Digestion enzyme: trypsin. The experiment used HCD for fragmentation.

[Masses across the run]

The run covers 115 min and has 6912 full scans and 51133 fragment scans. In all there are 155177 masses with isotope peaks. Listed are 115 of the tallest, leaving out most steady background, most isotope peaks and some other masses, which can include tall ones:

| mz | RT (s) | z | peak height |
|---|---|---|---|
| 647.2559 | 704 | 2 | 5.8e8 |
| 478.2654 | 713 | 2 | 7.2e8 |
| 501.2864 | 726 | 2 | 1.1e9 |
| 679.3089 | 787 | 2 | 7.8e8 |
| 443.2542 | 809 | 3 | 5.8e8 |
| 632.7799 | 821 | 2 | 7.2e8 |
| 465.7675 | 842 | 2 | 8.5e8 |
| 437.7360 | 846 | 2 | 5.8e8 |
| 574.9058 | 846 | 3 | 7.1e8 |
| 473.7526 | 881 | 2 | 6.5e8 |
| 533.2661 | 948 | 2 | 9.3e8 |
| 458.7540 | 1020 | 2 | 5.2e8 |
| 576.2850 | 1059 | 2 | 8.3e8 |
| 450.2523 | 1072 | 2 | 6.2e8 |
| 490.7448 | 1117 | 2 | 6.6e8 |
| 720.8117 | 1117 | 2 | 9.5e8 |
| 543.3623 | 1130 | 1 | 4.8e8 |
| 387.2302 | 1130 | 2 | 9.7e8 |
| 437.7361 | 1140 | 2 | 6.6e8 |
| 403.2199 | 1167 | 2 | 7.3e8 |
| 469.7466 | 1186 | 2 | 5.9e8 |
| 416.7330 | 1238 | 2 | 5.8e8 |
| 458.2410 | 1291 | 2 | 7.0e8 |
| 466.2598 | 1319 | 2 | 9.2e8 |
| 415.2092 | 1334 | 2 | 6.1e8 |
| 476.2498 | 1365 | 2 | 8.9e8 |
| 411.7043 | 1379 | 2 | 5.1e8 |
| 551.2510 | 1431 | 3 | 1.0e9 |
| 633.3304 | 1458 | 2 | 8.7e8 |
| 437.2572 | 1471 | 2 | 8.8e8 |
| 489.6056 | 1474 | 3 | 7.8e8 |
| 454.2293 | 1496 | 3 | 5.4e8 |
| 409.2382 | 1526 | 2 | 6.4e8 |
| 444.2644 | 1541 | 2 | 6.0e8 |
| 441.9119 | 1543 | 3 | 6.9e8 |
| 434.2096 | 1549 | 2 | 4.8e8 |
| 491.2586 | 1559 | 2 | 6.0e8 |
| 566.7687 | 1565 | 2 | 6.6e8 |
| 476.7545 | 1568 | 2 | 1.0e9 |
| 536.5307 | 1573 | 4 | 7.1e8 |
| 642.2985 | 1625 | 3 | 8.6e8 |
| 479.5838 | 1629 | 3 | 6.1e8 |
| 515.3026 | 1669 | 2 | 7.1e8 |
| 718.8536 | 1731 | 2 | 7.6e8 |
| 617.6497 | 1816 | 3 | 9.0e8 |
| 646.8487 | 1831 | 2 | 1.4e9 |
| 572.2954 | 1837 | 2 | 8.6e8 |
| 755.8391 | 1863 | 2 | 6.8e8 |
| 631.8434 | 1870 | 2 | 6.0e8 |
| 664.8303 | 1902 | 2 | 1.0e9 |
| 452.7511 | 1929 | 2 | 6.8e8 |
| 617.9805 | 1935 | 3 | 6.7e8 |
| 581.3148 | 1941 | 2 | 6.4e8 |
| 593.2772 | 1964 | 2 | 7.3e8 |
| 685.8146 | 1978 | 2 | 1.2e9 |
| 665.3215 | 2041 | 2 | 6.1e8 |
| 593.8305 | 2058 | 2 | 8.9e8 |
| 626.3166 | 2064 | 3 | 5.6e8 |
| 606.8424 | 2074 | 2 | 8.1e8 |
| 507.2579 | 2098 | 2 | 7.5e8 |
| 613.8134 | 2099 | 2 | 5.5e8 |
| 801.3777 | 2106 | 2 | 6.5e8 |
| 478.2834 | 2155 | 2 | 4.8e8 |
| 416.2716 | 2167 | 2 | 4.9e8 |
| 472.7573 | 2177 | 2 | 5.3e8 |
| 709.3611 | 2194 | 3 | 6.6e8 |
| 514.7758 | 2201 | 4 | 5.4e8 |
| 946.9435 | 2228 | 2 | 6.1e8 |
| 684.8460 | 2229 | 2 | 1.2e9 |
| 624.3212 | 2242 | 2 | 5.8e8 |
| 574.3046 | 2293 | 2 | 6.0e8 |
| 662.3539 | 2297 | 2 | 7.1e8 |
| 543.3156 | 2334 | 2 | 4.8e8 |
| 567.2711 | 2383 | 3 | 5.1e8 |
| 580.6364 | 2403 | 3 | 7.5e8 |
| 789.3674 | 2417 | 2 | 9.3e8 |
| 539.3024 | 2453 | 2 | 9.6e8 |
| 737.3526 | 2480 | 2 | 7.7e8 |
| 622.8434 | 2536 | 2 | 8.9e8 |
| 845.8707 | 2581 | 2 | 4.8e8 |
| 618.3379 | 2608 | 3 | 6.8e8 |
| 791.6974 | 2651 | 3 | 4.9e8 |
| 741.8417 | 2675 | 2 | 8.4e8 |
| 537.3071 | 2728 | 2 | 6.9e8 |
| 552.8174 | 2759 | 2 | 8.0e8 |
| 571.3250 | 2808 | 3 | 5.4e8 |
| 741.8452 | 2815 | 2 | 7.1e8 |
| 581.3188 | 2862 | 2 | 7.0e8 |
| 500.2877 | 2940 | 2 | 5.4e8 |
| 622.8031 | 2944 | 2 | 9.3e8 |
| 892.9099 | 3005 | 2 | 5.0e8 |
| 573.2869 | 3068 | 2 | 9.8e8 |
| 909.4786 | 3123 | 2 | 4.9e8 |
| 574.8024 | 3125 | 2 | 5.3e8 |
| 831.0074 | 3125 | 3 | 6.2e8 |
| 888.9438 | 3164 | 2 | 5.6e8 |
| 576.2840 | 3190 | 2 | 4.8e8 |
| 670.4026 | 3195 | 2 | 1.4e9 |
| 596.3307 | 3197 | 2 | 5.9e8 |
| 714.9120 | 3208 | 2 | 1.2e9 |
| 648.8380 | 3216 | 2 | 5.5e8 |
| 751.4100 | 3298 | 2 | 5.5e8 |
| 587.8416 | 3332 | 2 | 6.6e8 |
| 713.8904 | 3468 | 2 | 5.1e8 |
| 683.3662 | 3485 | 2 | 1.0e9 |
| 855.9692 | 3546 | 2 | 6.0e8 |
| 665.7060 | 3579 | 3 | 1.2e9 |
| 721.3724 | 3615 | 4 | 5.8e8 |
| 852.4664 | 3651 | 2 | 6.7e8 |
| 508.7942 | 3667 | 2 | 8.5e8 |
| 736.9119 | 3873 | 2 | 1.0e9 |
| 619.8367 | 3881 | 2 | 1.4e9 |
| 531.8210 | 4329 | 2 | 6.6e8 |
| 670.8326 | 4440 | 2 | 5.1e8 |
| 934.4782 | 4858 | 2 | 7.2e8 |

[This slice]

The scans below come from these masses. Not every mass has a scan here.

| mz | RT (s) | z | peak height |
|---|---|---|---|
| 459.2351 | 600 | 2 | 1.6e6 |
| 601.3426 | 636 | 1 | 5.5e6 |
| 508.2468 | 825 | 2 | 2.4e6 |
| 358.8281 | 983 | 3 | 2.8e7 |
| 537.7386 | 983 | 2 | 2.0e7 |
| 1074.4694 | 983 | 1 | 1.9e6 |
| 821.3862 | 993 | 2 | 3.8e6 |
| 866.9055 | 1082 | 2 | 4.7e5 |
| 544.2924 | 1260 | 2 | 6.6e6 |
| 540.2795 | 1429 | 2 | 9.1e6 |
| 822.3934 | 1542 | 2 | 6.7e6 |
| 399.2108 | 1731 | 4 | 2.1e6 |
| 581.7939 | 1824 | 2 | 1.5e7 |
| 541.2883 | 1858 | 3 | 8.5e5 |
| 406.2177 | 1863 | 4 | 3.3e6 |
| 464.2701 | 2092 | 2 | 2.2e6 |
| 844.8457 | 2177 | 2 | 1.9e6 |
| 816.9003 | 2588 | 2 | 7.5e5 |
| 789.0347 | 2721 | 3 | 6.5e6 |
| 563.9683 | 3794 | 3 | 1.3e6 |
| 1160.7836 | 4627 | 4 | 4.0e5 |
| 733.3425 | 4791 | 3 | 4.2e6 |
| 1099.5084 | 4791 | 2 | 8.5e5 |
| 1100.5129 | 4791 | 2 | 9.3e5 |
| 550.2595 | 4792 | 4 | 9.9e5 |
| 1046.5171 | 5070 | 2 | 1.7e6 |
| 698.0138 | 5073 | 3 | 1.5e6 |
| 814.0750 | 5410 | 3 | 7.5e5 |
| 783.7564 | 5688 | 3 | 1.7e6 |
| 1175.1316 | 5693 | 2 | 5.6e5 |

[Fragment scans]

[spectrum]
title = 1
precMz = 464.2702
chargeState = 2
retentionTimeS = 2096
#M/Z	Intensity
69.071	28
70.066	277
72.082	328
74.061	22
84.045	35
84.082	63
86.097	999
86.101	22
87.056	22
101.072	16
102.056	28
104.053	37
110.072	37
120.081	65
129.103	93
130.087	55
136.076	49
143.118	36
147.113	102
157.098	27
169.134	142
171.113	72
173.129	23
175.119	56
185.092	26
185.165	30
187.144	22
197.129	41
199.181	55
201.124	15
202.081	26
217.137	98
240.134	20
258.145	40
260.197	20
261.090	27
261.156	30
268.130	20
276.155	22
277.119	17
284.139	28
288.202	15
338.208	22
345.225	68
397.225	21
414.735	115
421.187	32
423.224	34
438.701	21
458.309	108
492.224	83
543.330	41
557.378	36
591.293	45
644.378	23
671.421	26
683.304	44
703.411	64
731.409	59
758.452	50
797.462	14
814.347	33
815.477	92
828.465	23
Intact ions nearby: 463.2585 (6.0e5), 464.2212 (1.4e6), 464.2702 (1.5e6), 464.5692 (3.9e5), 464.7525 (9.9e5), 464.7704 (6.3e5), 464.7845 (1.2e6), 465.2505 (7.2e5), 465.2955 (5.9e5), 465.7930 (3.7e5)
Candidates, best first:
* VPSTPWIK (prob. 0.99)
Explained peaks: imm(P) at 70.066; imm(V) at 72.082; imm(T) at 74.061; imm(K-NH3) at 84.082; imm(L/I) at 86.097; y1-H2O at 129.103; y1-NH3 at 130.087; y1 at 147.113; internal PS-CO at 157.098; a2 at 169.134; internal PS at 185.092; b2 at 197.129; y2 at 260.197; internal PW at 284.139; internal PWI at 397.225; y7(2+) at 414.735; y4 at 543.330; y5 at 644.378; y6 at 731.409; y7 at 828.465
Further peaks fit a co-eluting peptide: LGSNVLGIR, charge 2, m/z 464.78; its peaks: b2 at 171.113; y1 at 175.119; b3 at 258.145; y2 at 288.202; y3 at 345.225; y4 at 458.309; y5 at 557.378; y6 at 671.421; y7 at 758.452; y8 at 815.477

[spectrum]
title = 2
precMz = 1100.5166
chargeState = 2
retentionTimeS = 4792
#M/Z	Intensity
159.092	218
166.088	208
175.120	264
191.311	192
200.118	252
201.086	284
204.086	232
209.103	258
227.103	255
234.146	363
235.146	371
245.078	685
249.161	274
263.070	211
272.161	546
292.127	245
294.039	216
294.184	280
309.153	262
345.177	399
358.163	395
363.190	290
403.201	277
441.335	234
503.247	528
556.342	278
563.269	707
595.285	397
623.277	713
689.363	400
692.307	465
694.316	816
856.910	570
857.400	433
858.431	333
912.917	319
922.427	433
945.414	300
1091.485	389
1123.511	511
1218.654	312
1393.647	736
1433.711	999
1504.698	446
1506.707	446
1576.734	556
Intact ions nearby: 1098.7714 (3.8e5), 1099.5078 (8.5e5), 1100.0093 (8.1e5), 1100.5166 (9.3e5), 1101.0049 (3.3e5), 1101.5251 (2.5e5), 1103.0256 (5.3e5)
Candidates, best first:
* DELQHALDEAEAALEAEESK via the M+2 peak (prob. 0.99)
Explained peaks: internal EA at 201.086; internal HA at 209.103; y2 at 234.146; b2 at 245.078; y3-H2O at 345.177; b3 at 358.163; y3 at 363.190; y5 at 563.269; a5 at 595.285; b5 at 623.277; y6 at 692.307; b6 at 694.316; y16(2+) at 856.910; y8-H2O at 858.431; b8 at 922.427; b13 at 1393.647; y14 at 1504.698; b14 at 1506.707

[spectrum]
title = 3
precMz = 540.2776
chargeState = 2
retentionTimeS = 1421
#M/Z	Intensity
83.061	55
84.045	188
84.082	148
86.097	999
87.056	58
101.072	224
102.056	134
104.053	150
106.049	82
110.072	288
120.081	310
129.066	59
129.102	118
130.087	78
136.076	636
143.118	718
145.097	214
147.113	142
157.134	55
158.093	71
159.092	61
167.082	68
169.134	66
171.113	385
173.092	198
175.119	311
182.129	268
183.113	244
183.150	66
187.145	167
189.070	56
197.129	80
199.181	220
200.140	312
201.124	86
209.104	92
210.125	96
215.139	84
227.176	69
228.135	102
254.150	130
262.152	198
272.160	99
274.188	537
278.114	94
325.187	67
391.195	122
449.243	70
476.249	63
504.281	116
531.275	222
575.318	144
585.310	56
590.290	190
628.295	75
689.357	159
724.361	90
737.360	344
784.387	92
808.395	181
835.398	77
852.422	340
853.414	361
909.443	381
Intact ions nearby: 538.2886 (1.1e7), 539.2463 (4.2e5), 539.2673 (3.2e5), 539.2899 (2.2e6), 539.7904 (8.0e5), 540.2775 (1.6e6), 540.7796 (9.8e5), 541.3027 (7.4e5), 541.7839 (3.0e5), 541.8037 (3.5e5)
Candidates, best first:
* QVYNALESR (prob. 0.99)
Explained peaks: imm(E-H2O) at 84.045; imm(L/I) at 86.097; imm(N) at 87.056; a1 at 101.072; imm(E) at 102.056; imm(Y) at 136.076; y1-NH3 at 158.093; y1 at 175.119; a2 at 200.140; b2-H2O at 210.125; b2 at 228.135; y2 at 262.152; b3 at 391.195; y8(2+) at 476.249; y4 at 504.281; precursor-H2O(2+) at 531.275; y5 at 575.318; b6 at 689.357; y7-NH3 at 835.398; y7 at 852.422
Further peaks fit a co-eluting peptide: AVTAFNSDVR, charge 2, m/z 540.28; its peaks: b2 at 171.113; b3 at 272.160; y2 at 274.188; y5 at 590.290; y6 at 737.360; y7 at 808.395; y8 at 909.443

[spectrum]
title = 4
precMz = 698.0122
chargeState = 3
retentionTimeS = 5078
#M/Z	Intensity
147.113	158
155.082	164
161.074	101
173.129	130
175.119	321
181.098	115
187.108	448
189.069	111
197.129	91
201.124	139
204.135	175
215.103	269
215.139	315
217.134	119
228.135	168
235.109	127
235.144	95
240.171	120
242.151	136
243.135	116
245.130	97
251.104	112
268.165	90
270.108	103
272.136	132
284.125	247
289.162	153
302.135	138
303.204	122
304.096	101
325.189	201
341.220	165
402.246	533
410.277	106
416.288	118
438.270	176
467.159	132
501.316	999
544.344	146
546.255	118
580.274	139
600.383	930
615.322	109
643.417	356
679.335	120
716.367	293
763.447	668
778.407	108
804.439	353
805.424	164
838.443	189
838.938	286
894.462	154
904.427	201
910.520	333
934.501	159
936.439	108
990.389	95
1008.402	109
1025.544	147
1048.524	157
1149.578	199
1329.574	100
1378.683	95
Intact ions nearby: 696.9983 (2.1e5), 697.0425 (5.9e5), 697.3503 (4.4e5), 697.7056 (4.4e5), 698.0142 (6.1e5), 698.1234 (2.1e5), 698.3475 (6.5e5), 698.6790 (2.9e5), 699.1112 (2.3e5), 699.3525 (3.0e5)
Candidates, best first:
* YDPGIGIYGMDFYVVLNR (prob. 0.99)
Explained peaks: y1 at 175.119; internal GIG at 228.135; a2 at 251.104; internal PGI at 268.165; internal DPG at 270.108; y2-NH3 at 272.136; y2 at 289.162; internal GMD at 304.096; internal PGIG at 325.189; internal GIGI at 341.220; y3 at 402.246; internal PGIGI at 438.270; internal YGMD at 467.159; y4 at 501.316; b5 at 546.255; y5 at 600.383; b7 at 716.367; y6 at 763.447; y7 at 910.520; b9 at 936.439; y8 at 1025.544; b12 at 1329.574

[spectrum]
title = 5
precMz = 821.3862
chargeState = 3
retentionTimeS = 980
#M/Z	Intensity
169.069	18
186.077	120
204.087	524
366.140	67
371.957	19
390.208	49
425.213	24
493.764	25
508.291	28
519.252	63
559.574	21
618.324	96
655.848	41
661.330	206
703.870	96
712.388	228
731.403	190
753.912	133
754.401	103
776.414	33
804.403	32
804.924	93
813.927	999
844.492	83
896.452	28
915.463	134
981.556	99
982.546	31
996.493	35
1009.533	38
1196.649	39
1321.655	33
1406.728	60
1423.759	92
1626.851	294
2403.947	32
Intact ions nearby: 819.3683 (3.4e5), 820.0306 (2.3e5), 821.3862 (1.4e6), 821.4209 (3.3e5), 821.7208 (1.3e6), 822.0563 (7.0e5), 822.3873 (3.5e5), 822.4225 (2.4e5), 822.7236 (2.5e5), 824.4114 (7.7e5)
Candidates, best first:
* INNTHIIVEQSR carrying about 1038 Da of N-glycan of unsettled composition (prob. 0.90)
Explained peaks: HexNAc-H2O oxonium at 186.077; HexNAc oxonium at 204.087; HexHexNAc oxonium at 366.140; y3 at 390.208; b4-H2O at 425.213; y4 at 519.252; y5 at 618.324; y11(2+) at 655.848; Y0(2+) at 712.388; y6 at 731.403; Y1(2+) at 813.927; y7 at 844.492; Y2(2+) at 915.463; y8 at 981.556; Y3(2+) at 996.493; y10 at 1196.649; Y0 at 1423.759; Y1 at 1626.851

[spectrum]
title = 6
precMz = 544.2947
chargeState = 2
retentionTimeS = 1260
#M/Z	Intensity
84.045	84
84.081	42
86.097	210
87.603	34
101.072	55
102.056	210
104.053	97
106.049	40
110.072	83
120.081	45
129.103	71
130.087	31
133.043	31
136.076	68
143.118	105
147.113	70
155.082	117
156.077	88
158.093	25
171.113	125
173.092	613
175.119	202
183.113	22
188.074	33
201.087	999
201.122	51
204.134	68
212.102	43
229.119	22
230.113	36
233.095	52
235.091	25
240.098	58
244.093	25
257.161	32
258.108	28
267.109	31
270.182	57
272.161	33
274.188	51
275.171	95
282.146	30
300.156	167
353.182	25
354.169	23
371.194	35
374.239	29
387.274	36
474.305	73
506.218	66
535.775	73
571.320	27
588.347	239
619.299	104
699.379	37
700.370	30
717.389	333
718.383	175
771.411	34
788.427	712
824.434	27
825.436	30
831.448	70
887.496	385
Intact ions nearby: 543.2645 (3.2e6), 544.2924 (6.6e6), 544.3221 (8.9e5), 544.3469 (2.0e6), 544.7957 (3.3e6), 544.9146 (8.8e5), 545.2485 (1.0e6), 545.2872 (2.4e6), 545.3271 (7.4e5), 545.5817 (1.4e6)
Candidates, best first:
* AEVAENSLVR (prob. 0.99)
Explained peaks: imm(E-H2O) at 84.045; imm(L/I) at 86.097; imm(E) at 102.056; internal VA-CO at 143.118; y1-NH3 at 158.093; internal VA at 171.113; a2 at 173.092; y1 at 175.119; internal SL-H2O at 183.113; b2 at 201.087; internal SL at 201.122; internal EV at 229.119; internal EN at 244.093; y2-NH3 at 257.161; a3 at 272.161; y2 at 274.188; b3-H2O at 282.146; b3 at 300.156; b4-H2O at 353.182; b4 at 371.194; y3 at 387.274; y4 at 474.305; precursor-NH3(2+) at 535.775; y5-NH3 at 571.320; y5 at 588.347; y6-H2O at 699.379; y6-NH3 at 700.370; y6 at 717.389; y7 at 788.427; y8 at 887.496

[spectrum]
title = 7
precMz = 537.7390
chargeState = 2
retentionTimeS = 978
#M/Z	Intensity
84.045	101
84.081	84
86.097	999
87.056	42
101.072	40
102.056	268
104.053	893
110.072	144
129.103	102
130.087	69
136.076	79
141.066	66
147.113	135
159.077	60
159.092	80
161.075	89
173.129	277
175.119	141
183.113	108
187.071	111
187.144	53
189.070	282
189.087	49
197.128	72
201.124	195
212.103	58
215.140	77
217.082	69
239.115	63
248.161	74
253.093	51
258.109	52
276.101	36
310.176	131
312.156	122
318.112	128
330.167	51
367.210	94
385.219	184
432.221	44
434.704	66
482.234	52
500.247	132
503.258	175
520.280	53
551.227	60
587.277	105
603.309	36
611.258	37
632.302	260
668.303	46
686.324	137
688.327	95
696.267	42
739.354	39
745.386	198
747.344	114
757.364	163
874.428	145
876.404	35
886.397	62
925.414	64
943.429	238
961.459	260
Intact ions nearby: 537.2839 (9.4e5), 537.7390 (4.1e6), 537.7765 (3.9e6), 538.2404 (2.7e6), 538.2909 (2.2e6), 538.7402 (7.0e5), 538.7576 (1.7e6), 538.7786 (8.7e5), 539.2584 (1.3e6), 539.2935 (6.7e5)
Candidates, best first:
* MGEAWDHTK (prob. 0.99)
Explained peaks: imm(E-H2O) at 84.045; imm(K-NH3) at 84.081; imm(E) at 102.056; imm(M) at 104.053; imm(H) at 110.072; y1-H2O at 129.103; y1-NH3 at 130.087; y1 at 147.113; imm(W) at 159.092; a2 at 161.075; b2 at 189.070; y2 at 248.161; internal GEA at 258.109; b3 at 318.112; y3-H2O at 367.210; y3 at 385.219; y7-H2O(2+) at 434.704; y4-H2O at 482.234; y4 at 500.247; y5 at 686.324; y6-H2O at 739.354; y6 at 757.364; y8-H2O at 925.414; y8 at 943.429
Further peaks fit a co-eluting peptide: ISEIEAQER, charge 2, m/z 537.78; its peaks: y1 at 175.119; b2 at 201.124; b3 at 330.167; y3 at 432.221; y4 at 503.258; y5 at 632.302; y6 at 745.386; y7 at 874.428; y8 at 961.459

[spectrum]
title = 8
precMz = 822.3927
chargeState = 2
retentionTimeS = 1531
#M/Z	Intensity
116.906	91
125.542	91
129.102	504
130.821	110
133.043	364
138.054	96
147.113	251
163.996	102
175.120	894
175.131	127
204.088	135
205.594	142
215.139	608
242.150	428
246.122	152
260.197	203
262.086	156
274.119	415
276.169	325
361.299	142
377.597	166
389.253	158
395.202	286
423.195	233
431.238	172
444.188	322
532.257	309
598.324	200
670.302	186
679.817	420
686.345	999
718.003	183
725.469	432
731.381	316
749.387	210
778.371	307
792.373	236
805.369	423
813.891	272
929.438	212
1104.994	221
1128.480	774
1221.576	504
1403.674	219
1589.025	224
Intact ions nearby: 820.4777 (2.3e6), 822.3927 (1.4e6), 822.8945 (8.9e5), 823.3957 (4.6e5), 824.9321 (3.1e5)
Candidates, best first: unidentified

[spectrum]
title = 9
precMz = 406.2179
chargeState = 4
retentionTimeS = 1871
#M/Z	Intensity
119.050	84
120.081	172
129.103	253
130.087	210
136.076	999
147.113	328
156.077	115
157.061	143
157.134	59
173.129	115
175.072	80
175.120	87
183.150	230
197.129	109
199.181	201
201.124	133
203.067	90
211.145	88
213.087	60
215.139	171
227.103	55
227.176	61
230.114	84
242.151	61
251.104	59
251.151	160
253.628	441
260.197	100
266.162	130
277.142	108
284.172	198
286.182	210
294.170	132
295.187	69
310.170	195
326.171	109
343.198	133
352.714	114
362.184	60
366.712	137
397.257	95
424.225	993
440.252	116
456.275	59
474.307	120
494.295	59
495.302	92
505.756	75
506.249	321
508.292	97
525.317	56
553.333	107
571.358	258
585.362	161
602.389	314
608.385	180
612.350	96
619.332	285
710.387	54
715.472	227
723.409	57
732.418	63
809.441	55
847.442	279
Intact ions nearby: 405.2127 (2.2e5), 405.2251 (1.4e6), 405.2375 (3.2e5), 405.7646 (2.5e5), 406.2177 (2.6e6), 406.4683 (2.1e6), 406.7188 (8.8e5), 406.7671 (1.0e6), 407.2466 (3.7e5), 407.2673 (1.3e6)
Candidates, best first:
* HRPDLLDYSQLHK (prob. 0.99)
Explained peaks: y1-H2O at 129.103; y1-NH3 at 130.087; imm(Y) at 136.076; y1 at 147.113; internal LL-CO at 199.181; internal PD at 213.087; internal LL at 227.176; internal QL at 242.151; internal YS at 251.104; internal LH at 251.151; b4(2+) at 253.628; y2-H2O at 266.162; b2-NH3 at 277.142; y2 at 284.172; b2 at 294.170; b5(2+) at 310.170; internal PDL at 326.171; b6(2+) at 366.712; y3 at 397.257; b7(2+) at 424.225; b8(2+) at 505.756; b4 at 506.249; y4-NH3 at 508.292; y4 at 525.317; y5 at 612.350; b5 at 619.332; b6 at 732.418; b7 at 847.442

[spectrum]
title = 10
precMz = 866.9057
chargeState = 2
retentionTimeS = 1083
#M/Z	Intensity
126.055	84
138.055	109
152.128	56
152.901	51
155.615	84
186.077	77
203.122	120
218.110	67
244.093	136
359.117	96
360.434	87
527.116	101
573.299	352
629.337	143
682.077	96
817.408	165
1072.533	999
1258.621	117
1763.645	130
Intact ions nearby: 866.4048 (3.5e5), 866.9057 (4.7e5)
Candidates, best first:
* MVNEDAPGTSTPAAQSR via the M+1 peak (prob. 0.90)
Explained peaks: a2 at 203.122; internal NE at 244.093; internal NED at 359.117; y6 at 629.337; y8 at 817.408; y11 at 1072.533; y13 at 1258.621

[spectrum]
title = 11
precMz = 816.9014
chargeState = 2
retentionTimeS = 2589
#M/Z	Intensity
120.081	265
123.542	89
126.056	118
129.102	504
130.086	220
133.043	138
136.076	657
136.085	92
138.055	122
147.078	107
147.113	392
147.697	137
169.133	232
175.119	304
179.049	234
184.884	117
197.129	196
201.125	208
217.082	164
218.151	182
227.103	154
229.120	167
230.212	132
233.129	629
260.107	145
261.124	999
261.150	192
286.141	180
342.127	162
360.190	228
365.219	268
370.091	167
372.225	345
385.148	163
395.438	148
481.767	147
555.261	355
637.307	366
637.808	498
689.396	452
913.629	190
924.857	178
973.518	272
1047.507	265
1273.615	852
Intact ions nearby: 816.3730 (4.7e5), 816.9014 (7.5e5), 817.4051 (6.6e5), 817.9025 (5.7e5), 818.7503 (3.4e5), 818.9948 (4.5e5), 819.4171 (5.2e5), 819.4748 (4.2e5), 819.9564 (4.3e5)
Candidates, best first:
* YPVPEDQDGPVAFAK (prob. 0.99)
Explained peaks: imm(F) at 120.081; y1-H2O at 129.102; y1-NH3 at 130.086; imm(Y) at 136.076; y1 at 147.113; internal PV-CO at 169.133; internal PV at 197.129; y2-NH3 at 201.125; y2 at 218.151; internal PE at 227.103; a2 at 233.129; b2 at 261.124; b3 at 360.190; y3 at 365.219; y12(2+) at 637.307; y12(2+)+i at 637.808; y7 at 689.396; y10 at 1047.507; y12 at 1273.615

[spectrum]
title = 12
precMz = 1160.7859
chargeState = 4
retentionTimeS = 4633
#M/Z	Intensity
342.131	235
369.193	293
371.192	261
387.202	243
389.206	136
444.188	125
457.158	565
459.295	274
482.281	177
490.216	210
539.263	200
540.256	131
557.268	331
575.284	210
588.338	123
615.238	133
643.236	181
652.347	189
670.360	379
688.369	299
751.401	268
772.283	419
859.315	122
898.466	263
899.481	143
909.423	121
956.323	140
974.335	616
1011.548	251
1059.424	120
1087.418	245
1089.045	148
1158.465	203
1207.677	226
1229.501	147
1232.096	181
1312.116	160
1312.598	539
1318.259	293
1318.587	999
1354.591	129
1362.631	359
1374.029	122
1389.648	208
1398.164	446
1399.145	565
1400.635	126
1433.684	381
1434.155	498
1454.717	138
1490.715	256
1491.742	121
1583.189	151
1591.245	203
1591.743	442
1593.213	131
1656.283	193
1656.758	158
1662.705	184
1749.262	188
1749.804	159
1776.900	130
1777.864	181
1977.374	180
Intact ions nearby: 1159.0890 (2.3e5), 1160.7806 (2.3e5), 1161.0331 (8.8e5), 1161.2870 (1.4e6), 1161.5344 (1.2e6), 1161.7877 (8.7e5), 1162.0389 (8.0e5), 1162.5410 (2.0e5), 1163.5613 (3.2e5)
Candidates, best first:
* WISTSIPEDDWESDLAATC[Carbamidomethyl]SAEYHVHNAC[Carbamidomethyl]SPVLFYEAIQK (prob. 0.90)
Explained peaks: internal PED at 342.131; b3-H2O at 369.193; internal DLAA at 371.192; b3 at 387.202; internal ISTS at 389.206; internal PEDD at 457.158; y4 at 459.295; b5-H2O at 557.268; b5 at 575.284; y5 at 588.338; internal PEDDW at 643.236; b6-H2O at 670.360; b6 at 688.369; y6 at 751.401; internal PEDDWE at 772.283; y7 at 898.466; y8 at 1011.548; y10 at 1207.677; y21(2+) at 1232.096; y22(2+) at 1312.116; b11-H2O at 1312.598; y34(3+) at 1318.259; y34(3+)+i at 1318.587; y23(2+) at 1362.631; y24-NH3(2+) at 1389.648; y24(2+) at 1398.164; y25(2+) at 1433.684; y28(2+) at 1591.245; y28(2+)+i at 1591.743; y15 at 1776.900

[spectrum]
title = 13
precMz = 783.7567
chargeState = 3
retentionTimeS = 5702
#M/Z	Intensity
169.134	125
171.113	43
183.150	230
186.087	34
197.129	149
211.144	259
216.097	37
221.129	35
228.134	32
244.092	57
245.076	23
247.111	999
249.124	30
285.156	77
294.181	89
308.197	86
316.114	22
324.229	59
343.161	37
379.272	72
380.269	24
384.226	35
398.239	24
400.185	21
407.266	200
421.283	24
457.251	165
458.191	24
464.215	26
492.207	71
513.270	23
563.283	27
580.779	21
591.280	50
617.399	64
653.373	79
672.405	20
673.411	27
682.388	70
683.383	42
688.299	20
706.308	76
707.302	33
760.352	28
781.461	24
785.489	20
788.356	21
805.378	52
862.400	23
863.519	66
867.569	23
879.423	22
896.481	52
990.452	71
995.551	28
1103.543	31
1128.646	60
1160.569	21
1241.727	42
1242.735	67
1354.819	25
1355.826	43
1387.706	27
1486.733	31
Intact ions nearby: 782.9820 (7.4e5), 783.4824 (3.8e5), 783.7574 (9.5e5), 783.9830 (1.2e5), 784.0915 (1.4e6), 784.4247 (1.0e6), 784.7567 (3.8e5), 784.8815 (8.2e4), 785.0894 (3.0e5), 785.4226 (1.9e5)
Candidates, best first:
* FTNEVDVGQIGINVPIPVPLPM (prob. 0.99)
Explained peaks: internal VP-CO at 169.134; internal IG at 171.113; internal PI-CO at 183.150; internal GQ at 186.087; internal VP at 197.129; internal PI at 211.144; internal TN at 216.097; a2 at 221.129; internal IN at 228.134; internal NE at 244.092; y2 at 247.111; b2 at 249.124; internal VGQ at 285.156; internal PVP at 294.181; internal PIP at 308.197; internal NEV at 343.161; internal GINV at 384.226; internal VGQI at 398.239; internal DVGQ at 400.185; internal VPIP at 407.266; y4 at 457.251; internal NEVD at 458.191; a4 at 464.215; b4 at 492.207; a5 at 563.283; b5 at 591.280; y6 at 653.373; b6-H2O at 688.299; b6 at 706.308; b7-NH3 at 788.356; b7 at 805.378; b8 at 862.400; y8 at 863.519; b9 at 990.452; b10 at 1103.543; b11 at 1160.569; b13 at 1387.706

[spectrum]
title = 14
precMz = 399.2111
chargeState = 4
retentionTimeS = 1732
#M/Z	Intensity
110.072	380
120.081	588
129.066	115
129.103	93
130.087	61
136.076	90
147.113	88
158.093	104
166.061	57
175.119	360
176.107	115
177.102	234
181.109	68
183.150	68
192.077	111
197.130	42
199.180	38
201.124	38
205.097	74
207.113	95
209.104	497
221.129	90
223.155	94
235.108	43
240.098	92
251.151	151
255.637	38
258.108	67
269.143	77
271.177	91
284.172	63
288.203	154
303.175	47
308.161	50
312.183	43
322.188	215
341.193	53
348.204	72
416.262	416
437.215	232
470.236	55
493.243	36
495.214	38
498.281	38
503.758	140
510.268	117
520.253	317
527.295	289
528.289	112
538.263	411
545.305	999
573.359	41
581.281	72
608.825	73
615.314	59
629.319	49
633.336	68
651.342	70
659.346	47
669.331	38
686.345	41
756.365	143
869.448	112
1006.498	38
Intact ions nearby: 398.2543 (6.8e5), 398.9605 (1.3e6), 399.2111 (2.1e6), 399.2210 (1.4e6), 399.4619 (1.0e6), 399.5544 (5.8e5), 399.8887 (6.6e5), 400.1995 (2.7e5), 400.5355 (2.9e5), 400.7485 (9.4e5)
Candidates, best first:
* AGFTPLHLSAQEGHK via the M+1 peak (prob. 0.90)
Explained peaks: imm(H) at 110.072; imm(F) at 120.081; b2 at 129.066; y1-H2O at 129.103; y1-NH3 at 130.087; y1 at 147.113; y2 at 284.172; y3 at 341.193; internal PLH at 348.204; y4 at 470.236; y9(2+) at 503.758; y11(2+) at 608.825; y12(2+) at 659.346; y6 at 669.331; y7 at 756.365; y8 at 869.448; y9 at 1006.498
Further peaks fit a co-eluting peptide: AHLDTIEQLR, charge 3, m/z 399.22; its peaks: y1 at 175.119; b2 at 209.104; y2 at 288.203; b3 at 322.188; y3 at 416.262; b4 at 437.215; b5 at 538.263; y4 at 545.305; b6 at 651.342

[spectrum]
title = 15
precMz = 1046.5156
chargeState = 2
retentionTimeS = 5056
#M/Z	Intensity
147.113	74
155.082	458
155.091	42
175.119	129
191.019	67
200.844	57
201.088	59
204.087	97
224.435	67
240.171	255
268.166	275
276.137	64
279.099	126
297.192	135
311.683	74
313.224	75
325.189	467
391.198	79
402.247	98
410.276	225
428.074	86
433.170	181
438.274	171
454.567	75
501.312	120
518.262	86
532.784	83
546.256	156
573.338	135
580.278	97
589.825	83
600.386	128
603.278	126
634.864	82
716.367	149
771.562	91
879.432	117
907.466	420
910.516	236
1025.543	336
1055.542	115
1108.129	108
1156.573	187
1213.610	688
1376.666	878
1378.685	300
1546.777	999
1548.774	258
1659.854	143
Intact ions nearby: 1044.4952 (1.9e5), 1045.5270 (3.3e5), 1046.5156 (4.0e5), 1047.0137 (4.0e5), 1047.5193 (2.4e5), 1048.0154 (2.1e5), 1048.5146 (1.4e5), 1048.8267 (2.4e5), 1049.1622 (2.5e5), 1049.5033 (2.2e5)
The same neutral mass as scan 4, in a different charge state and at about the same time. Recurring here: scan 4's b5, b7, y1, y3, y4, y5, y7 and y8.
Candidates, best first:
* YDPGIGIYGMDFYVVLNR (prob. 0.99)
Explained peaks: internal PG at 155.082; y1 at 175.119; internal PGI at 268.166; b2 at 279.099; internal PGIG at 325.189; internal GIYG at 391.198; y3 at 402.247; b4 at 433.170; internal PGIGI at 438.274; y4 at 501.312; a5 at 518.262; b5 at 546.256; y5 at 600.386; b6 at 603.278; b7 at 716.367; b8 at 879.432; y16(2+) at 907.466; y7 at 910.516; y8 at 1025.543; y9 at 1156.573; y10 at 1213.610; y11 at 1376.666; y13 at 1546.777; y14 at 1659.854

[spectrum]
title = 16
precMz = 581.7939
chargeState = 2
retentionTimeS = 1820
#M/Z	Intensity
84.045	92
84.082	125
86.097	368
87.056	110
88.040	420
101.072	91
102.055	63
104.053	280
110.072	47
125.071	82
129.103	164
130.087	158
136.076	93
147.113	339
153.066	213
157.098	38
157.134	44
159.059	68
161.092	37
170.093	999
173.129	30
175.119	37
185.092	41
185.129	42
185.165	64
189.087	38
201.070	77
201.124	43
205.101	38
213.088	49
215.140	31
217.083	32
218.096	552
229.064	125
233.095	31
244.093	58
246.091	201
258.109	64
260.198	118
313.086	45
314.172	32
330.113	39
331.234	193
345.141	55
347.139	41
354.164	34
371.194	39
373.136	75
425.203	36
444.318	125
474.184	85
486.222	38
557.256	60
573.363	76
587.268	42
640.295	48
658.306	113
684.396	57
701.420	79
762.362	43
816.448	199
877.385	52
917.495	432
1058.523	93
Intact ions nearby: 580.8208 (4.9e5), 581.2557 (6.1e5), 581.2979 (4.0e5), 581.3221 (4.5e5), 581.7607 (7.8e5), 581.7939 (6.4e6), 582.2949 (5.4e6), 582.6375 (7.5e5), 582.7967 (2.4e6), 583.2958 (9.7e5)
Candidates, best first:
* NMTDQELAIK (prob. 0.99)
Explained peaks: imm(E-H2O) at 84.045; imm(K-NH3) at 84.082; imm(L/I) at 86.097; a1 at 87.056; imm(D) at 88.040; imm(Q) at 101.072; imm(E) at 102.055; imm(M) at 104.053; y1-H2O at 129.103; y1-NH3 at 130.087; y1 at 147.113; internal LA-CO at 157.134; internal LA at 185.129; internal TD-CO at 189.087; internal MT-CO at 205.101; internal TD at 217.083; a2 at 218.096; b2-NH3 at 229.064; internal MT at 233.095; internal DQ at 244.093; b2 at 246.091; internal QE at 258.109; y2 at 260.198; internal ELA at 314.172; b3-NH3 at 330.113; y3 at 331.234; internal TDQ at 345.141; b3 at 347.139; internal QEL at 371.194; internal DQE at 373.136; y4 at 444.318; internal TDQE at 474.184; internal DQEL at 486.222; y5 at 573.363; y6-NH3 at 684.396; y6 at 701.420; y7 at 816.448; y8 at 917.495

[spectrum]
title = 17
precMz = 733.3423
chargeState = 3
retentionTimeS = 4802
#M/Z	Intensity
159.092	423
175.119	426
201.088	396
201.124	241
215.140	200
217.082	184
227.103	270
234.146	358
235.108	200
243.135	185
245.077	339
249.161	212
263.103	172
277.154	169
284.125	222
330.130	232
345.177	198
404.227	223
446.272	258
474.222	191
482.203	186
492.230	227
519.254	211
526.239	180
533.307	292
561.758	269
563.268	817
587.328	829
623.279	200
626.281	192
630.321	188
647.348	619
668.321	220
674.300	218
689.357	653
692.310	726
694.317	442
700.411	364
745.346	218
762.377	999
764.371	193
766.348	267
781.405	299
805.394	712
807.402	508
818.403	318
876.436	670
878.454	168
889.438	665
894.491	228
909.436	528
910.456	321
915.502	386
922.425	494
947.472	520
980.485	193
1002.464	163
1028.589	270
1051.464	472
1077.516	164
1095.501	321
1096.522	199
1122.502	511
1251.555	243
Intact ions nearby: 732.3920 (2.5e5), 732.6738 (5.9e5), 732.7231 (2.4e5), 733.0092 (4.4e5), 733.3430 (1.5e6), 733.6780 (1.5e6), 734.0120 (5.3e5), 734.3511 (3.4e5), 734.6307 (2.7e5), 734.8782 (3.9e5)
Candidates, best first:
* DELQHALDEAEAALEAEESK (prob. 0.99)
Explained peaks: internal EA at 201.088; internal EL-CO at 215.140; a2 at 217.082; y2 at 234.146; internal EL at 243.135; b2 at 245.077; internal EAE at 330.130; y3-H2O at 345.177; y4-H2O at 474.222; y4 at 492.230; b9(2+) at 526.239; b10(2+) at 561.758; y5 at 563.268; b5 at 623.279; b11(2+) at 626.281; y6-H2O at 674.300; y6 at 692.310; b6 at 694.317; b14-NH3(2+) at 745.346; y7 at 805.394; b7 at 807.402; y8 at 876.436; b8 at 922.425; y9 at 947.472; b9 at 1051.464; b10 at 1122.502; b11 at 1251.555

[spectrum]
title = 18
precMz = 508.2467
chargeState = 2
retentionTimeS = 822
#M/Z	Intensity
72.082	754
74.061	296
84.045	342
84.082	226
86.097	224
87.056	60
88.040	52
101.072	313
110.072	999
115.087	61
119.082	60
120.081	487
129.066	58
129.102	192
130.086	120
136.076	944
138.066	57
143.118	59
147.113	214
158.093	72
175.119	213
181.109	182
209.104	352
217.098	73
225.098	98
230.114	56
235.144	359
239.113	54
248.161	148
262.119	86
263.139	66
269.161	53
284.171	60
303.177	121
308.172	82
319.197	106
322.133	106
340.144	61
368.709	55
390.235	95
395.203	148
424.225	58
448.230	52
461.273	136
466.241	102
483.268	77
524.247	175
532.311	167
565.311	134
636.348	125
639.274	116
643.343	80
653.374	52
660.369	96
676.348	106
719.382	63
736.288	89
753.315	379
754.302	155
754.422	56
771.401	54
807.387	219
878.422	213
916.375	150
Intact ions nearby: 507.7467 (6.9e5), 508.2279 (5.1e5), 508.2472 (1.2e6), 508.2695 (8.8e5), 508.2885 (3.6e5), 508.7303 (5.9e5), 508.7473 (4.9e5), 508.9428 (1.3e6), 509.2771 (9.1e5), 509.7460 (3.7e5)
Candidates, best first:
* HAMLMEQR (prob. 0.99)
Explained peaks: imm(E-H2O) at 84.045; imm(L/I) at 86.097; imm(Q) at 101.072; imm(H) at 110.072; y1-NH3 at 158.093; y1 at 175.119; a2 at 181.109; b2 at 209.104; y2 at 303.177; b3-H2O at 322.133; b3 at 340.144; y5 at 676.348; y6 at 807.387; y7 at 878.422
Further peaks fit a co-eluting peptide: GIHTGVATQQAAAATK, charge 3, m/z 508.94; its peaks: y1 at 147.113; y2 at 248.161; b3 at 308.172; y3 at 319.197; y4 at 390.235; y5 at 461.273; b5 at 466.241; y6 at 532.311; b6 at 565.311; b7 at 636.348; y7 at 660.369

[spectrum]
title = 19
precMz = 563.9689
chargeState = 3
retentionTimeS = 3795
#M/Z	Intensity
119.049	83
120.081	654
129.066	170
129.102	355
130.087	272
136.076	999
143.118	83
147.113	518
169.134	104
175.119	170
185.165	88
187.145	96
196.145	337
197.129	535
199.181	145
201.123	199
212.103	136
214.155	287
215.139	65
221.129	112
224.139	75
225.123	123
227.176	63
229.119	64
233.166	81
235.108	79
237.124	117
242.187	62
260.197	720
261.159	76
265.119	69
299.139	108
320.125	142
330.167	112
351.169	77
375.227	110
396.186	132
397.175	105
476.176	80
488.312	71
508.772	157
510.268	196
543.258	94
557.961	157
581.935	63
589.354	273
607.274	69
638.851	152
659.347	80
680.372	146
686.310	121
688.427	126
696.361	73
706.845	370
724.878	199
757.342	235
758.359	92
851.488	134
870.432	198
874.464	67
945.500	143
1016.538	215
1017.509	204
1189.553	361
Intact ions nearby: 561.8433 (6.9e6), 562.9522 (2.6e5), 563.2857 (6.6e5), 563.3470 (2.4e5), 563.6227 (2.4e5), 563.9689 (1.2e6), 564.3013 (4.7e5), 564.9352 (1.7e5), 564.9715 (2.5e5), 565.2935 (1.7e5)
Candidates, best first:
* QIGDFLAAVRDEDLK (prob. 0.99)
Explained peaks: imm(F) at 120.081; y1-H2O at 129.102; y1-NH3 at 130.087; y1 at 147.113; a2 at 214.155; b2-H2O at 224.139; b2-NH3 at 225.123; y2-H2O at 242.187; y2 at 260.197; internal GDF at 320.125; y3 at 375.227; b4-H2O at 396.186; b4-NH3 at 397.175; y9(2+) at 508.772; b5-H2O at 543.258; precursor-H2O(3+) at 557.961; y11(2+) at 638.851; y12(2+) at 696.361; b13-H2O(2+) at 706.845; y13(2+) at 724.878; y7 at 874.464; y8 at 945.500; y9 at 1016.538

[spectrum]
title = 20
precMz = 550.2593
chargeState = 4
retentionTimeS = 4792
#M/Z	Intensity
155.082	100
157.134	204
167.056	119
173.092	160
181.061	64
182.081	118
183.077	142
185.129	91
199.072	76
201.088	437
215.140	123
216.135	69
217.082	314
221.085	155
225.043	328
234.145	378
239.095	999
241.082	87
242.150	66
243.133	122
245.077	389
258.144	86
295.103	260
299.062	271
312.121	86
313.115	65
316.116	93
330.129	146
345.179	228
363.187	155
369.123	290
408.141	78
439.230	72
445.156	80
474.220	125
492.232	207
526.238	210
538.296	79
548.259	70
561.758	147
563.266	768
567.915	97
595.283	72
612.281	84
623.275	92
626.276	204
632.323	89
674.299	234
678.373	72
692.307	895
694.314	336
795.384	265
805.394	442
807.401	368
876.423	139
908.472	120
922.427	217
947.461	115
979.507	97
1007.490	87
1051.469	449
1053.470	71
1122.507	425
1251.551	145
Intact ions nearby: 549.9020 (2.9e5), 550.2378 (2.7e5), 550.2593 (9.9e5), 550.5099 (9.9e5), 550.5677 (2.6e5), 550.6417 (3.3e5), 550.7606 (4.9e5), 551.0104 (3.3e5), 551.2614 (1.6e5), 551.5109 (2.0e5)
The same neutral mass as scan 17, at another charge and at about the same time. The peaks in common include scan 17's b11(2+), y2, y4, y5, y6, y7, y8 and y9.
Candidates, best first:
* DELQHALDEAEAALEAEESK (prob. 0.99)
Explained peaks: internal AL-CO at 157.134; y3-H2O(2+) at 173.092; internal EA-H2O at 183.077; internal AL at 185.129; internal EA at 201.088; internal EL-CO at 215.140; y2-H2O at 216.135; a2 at 217.082; y2 at 234.145; internal LQ at 242.150; internal EL at 243.133; b2 at 245.077; internal EAE-H2O at 312.121; internal DEA at 316.116; internal EAE at 330.129; y3-H2O at 345.179; y3 at 363.187; internal DEAE at 445.156; y4-H2O at 474.220; y4 at 492.232; b9(2+) at 526.238; b10(2+) at 561.758; y5 at 563.266; a5 at 595.283; b5 at 623.275; b11(2+) at 626.276; y6-H2O at 674.299; y6 at 692.307; b6 at 694.314; y7 at 805.394; b7 at 807.401; y8 at 876.423; b8 at 922.427; y9 at 947.461; b9 at 1051.469; b10 at 1122.507; b11 at 1251.551

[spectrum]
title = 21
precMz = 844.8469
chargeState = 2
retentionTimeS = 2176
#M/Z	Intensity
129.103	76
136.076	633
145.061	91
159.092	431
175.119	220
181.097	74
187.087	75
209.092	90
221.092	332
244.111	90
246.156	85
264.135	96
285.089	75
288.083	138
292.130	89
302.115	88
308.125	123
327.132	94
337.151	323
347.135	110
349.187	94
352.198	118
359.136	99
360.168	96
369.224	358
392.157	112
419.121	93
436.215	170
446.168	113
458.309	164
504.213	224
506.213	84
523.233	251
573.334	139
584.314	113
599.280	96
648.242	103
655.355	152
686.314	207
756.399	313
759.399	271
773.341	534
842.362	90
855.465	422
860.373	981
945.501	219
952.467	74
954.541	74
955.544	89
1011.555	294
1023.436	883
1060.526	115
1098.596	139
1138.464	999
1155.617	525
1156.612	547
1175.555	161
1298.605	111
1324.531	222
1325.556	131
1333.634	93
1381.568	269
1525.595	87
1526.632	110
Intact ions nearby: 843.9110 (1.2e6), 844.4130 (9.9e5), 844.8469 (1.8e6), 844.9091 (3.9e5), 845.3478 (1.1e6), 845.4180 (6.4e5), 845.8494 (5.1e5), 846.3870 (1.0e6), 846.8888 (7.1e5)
Candidates, best first:
* YGSGWDYSSSYSSSR (prob. 0.99)
Explained peaks: imm(Y) at 136.076; internal GS at 145.061; imm(W) at 159.092; y1 at 175.119; b2 at 221.092; internal WD at 302.115; b3 at 308.125; b4-H2O at 347.135; y3 at 349.187; internal GWD at 359.136; y4 at 436.215; internal SGWD at 446.168; y5 at 599.280; b6-H2O at 648.242; y6 at 686.314; y7 at 773.341; y8-H2O at 842.362; y8 at 860.373; y9 at 1023.436; y10 at 1138.464; y11 at 1324.531; y12 at 1381.568
Further peaks fit a co-eluting peptide: EPQGTDDSVADDIVAR, charge 2, m/z 844.39; its peaks: y2 at 246.156; y4 at 458.309; y5 at 573.334; y7 at 759.399; y9 at 945.501; y10 at 1060.526; y11 at 1175.555

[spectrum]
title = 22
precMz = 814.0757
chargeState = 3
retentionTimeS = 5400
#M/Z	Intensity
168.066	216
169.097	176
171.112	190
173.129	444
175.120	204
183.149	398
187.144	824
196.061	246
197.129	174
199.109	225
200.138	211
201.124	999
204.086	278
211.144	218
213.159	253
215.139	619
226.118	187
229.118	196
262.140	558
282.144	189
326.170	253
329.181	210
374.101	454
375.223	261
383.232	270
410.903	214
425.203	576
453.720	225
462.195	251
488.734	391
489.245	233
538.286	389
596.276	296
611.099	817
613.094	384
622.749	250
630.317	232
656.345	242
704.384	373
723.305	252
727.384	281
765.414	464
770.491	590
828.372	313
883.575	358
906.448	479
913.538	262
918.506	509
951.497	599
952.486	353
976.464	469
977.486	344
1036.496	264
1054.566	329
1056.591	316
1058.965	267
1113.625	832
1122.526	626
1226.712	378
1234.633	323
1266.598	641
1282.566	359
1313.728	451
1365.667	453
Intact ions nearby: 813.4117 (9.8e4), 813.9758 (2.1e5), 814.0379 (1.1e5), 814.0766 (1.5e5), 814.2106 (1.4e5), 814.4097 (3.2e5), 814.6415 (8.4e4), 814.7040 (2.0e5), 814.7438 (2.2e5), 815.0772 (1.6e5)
Candidates, best first:
* LTNVSDFQAVVDAEWNILYDK (prob. 0.99)
Explained peaks: a2 at 187.144; b2-H2O at 197.129; b2 at 215.139; y2 at 262.140; b3 at 329.181; y3 at 425.203; internal DFQA at 462.195; y4 at 538.286; y6 at 765.414; y7 at 951.497; b9 at 976.464; y10 at 1266.598; y11 at 1365.667

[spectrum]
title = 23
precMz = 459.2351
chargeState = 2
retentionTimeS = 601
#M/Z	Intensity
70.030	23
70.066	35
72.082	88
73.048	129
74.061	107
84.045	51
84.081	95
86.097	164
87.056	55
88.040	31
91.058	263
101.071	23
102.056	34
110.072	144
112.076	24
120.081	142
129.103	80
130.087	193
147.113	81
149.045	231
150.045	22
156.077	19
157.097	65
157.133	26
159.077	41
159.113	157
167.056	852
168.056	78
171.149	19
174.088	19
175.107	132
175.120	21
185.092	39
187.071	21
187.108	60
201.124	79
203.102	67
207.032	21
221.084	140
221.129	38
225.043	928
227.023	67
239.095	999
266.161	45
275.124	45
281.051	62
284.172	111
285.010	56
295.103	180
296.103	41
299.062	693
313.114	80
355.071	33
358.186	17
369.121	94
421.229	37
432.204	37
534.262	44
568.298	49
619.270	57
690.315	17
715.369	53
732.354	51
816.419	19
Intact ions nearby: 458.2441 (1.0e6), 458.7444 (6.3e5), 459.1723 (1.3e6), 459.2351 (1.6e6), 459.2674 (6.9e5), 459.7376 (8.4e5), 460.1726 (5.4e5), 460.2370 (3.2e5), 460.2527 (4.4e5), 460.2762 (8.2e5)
Candidates, best first:
* TTFFHHK (prob. 0.99)
Explained peaks: a1 at 74.061; imm(K-NH3) at 84.081; imm(H) at 110.072; imm(F) at 120.081; y1-H2O at 129.103; y1-NH3 at 130.087; y1 at 147.113; a2 at 175.107; b2-H2O at 185.092; b2 at 203.102; y2-H2O at 266.161; y2 at 284.172; y5(2+) at 358.186; y3 at 421.229; y4 at 568.298; y5 at 715.369; y6 at 816.419

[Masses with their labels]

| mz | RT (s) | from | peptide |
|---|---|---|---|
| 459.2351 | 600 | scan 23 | TTFFHHK |
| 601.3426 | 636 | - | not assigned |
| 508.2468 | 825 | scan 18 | HAMLMEQR |
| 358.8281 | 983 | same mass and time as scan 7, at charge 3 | MGEAWDHTK |
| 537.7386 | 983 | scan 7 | MGEAWDHTK |
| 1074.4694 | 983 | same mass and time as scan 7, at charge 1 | MGEAWDHTK |
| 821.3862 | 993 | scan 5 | INNTHIIVEQSR plus an N-glycan near 1038 Da; its composition is open |
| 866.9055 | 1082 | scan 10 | MVNEDAPGTSTPAAQSR via the M+1 peak |
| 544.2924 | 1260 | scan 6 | AEVAENSLVR |
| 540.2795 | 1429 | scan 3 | QVYNALESR |
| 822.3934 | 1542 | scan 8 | not assigned |
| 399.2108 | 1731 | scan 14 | AGFTPLHLSAQEGHK via the M+1 peak |
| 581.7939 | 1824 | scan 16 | NMTDQELAIK |
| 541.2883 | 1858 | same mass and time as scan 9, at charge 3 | HRPDLLDYSQLHK |
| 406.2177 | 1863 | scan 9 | HRPDLLDYSQLHK |
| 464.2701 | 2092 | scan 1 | VPSTPWIK |
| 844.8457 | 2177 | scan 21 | YGSGWDYSSSYSSSR |
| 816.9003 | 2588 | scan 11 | YPVPEDQDGPVAFAK |
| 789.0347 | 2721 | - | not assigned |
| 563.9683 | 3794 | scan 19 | QIGDFLAAVRDEDLK |
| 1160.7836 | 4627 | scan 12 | WISTSIPEDDWESDLAATC[Carbamidomethyl]SAEYHVHNAC[Carbamidomethyl]SPVLFYEAIQK |
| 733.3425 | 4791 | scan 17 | DELQHALDEAEAALEAEESK |
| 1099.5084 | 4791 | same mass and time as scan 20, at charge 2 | DELQHALDEAEAALEAEESK |
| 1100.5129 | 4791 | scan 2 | DELQHALDEAEAALEAEESK via the M+2 peak |
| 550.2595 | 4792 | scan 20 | DELQHALDEAEAALEAEESK |
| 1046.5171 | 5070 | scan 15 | YDPGIGIYGMDFYVVLNR |
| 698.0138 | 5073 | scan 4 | YDPGIGIYGMDFYVVLNR |
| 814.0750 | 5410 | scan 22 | LTNVSDFQAVVDAEWNILYDK |
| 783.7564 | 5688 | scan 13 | FTNEVDVGQIGINVPIPVPLPM |
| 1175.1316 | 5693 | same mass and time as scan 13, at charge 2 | FTNEVDVGQIGINVPIPVPLPM |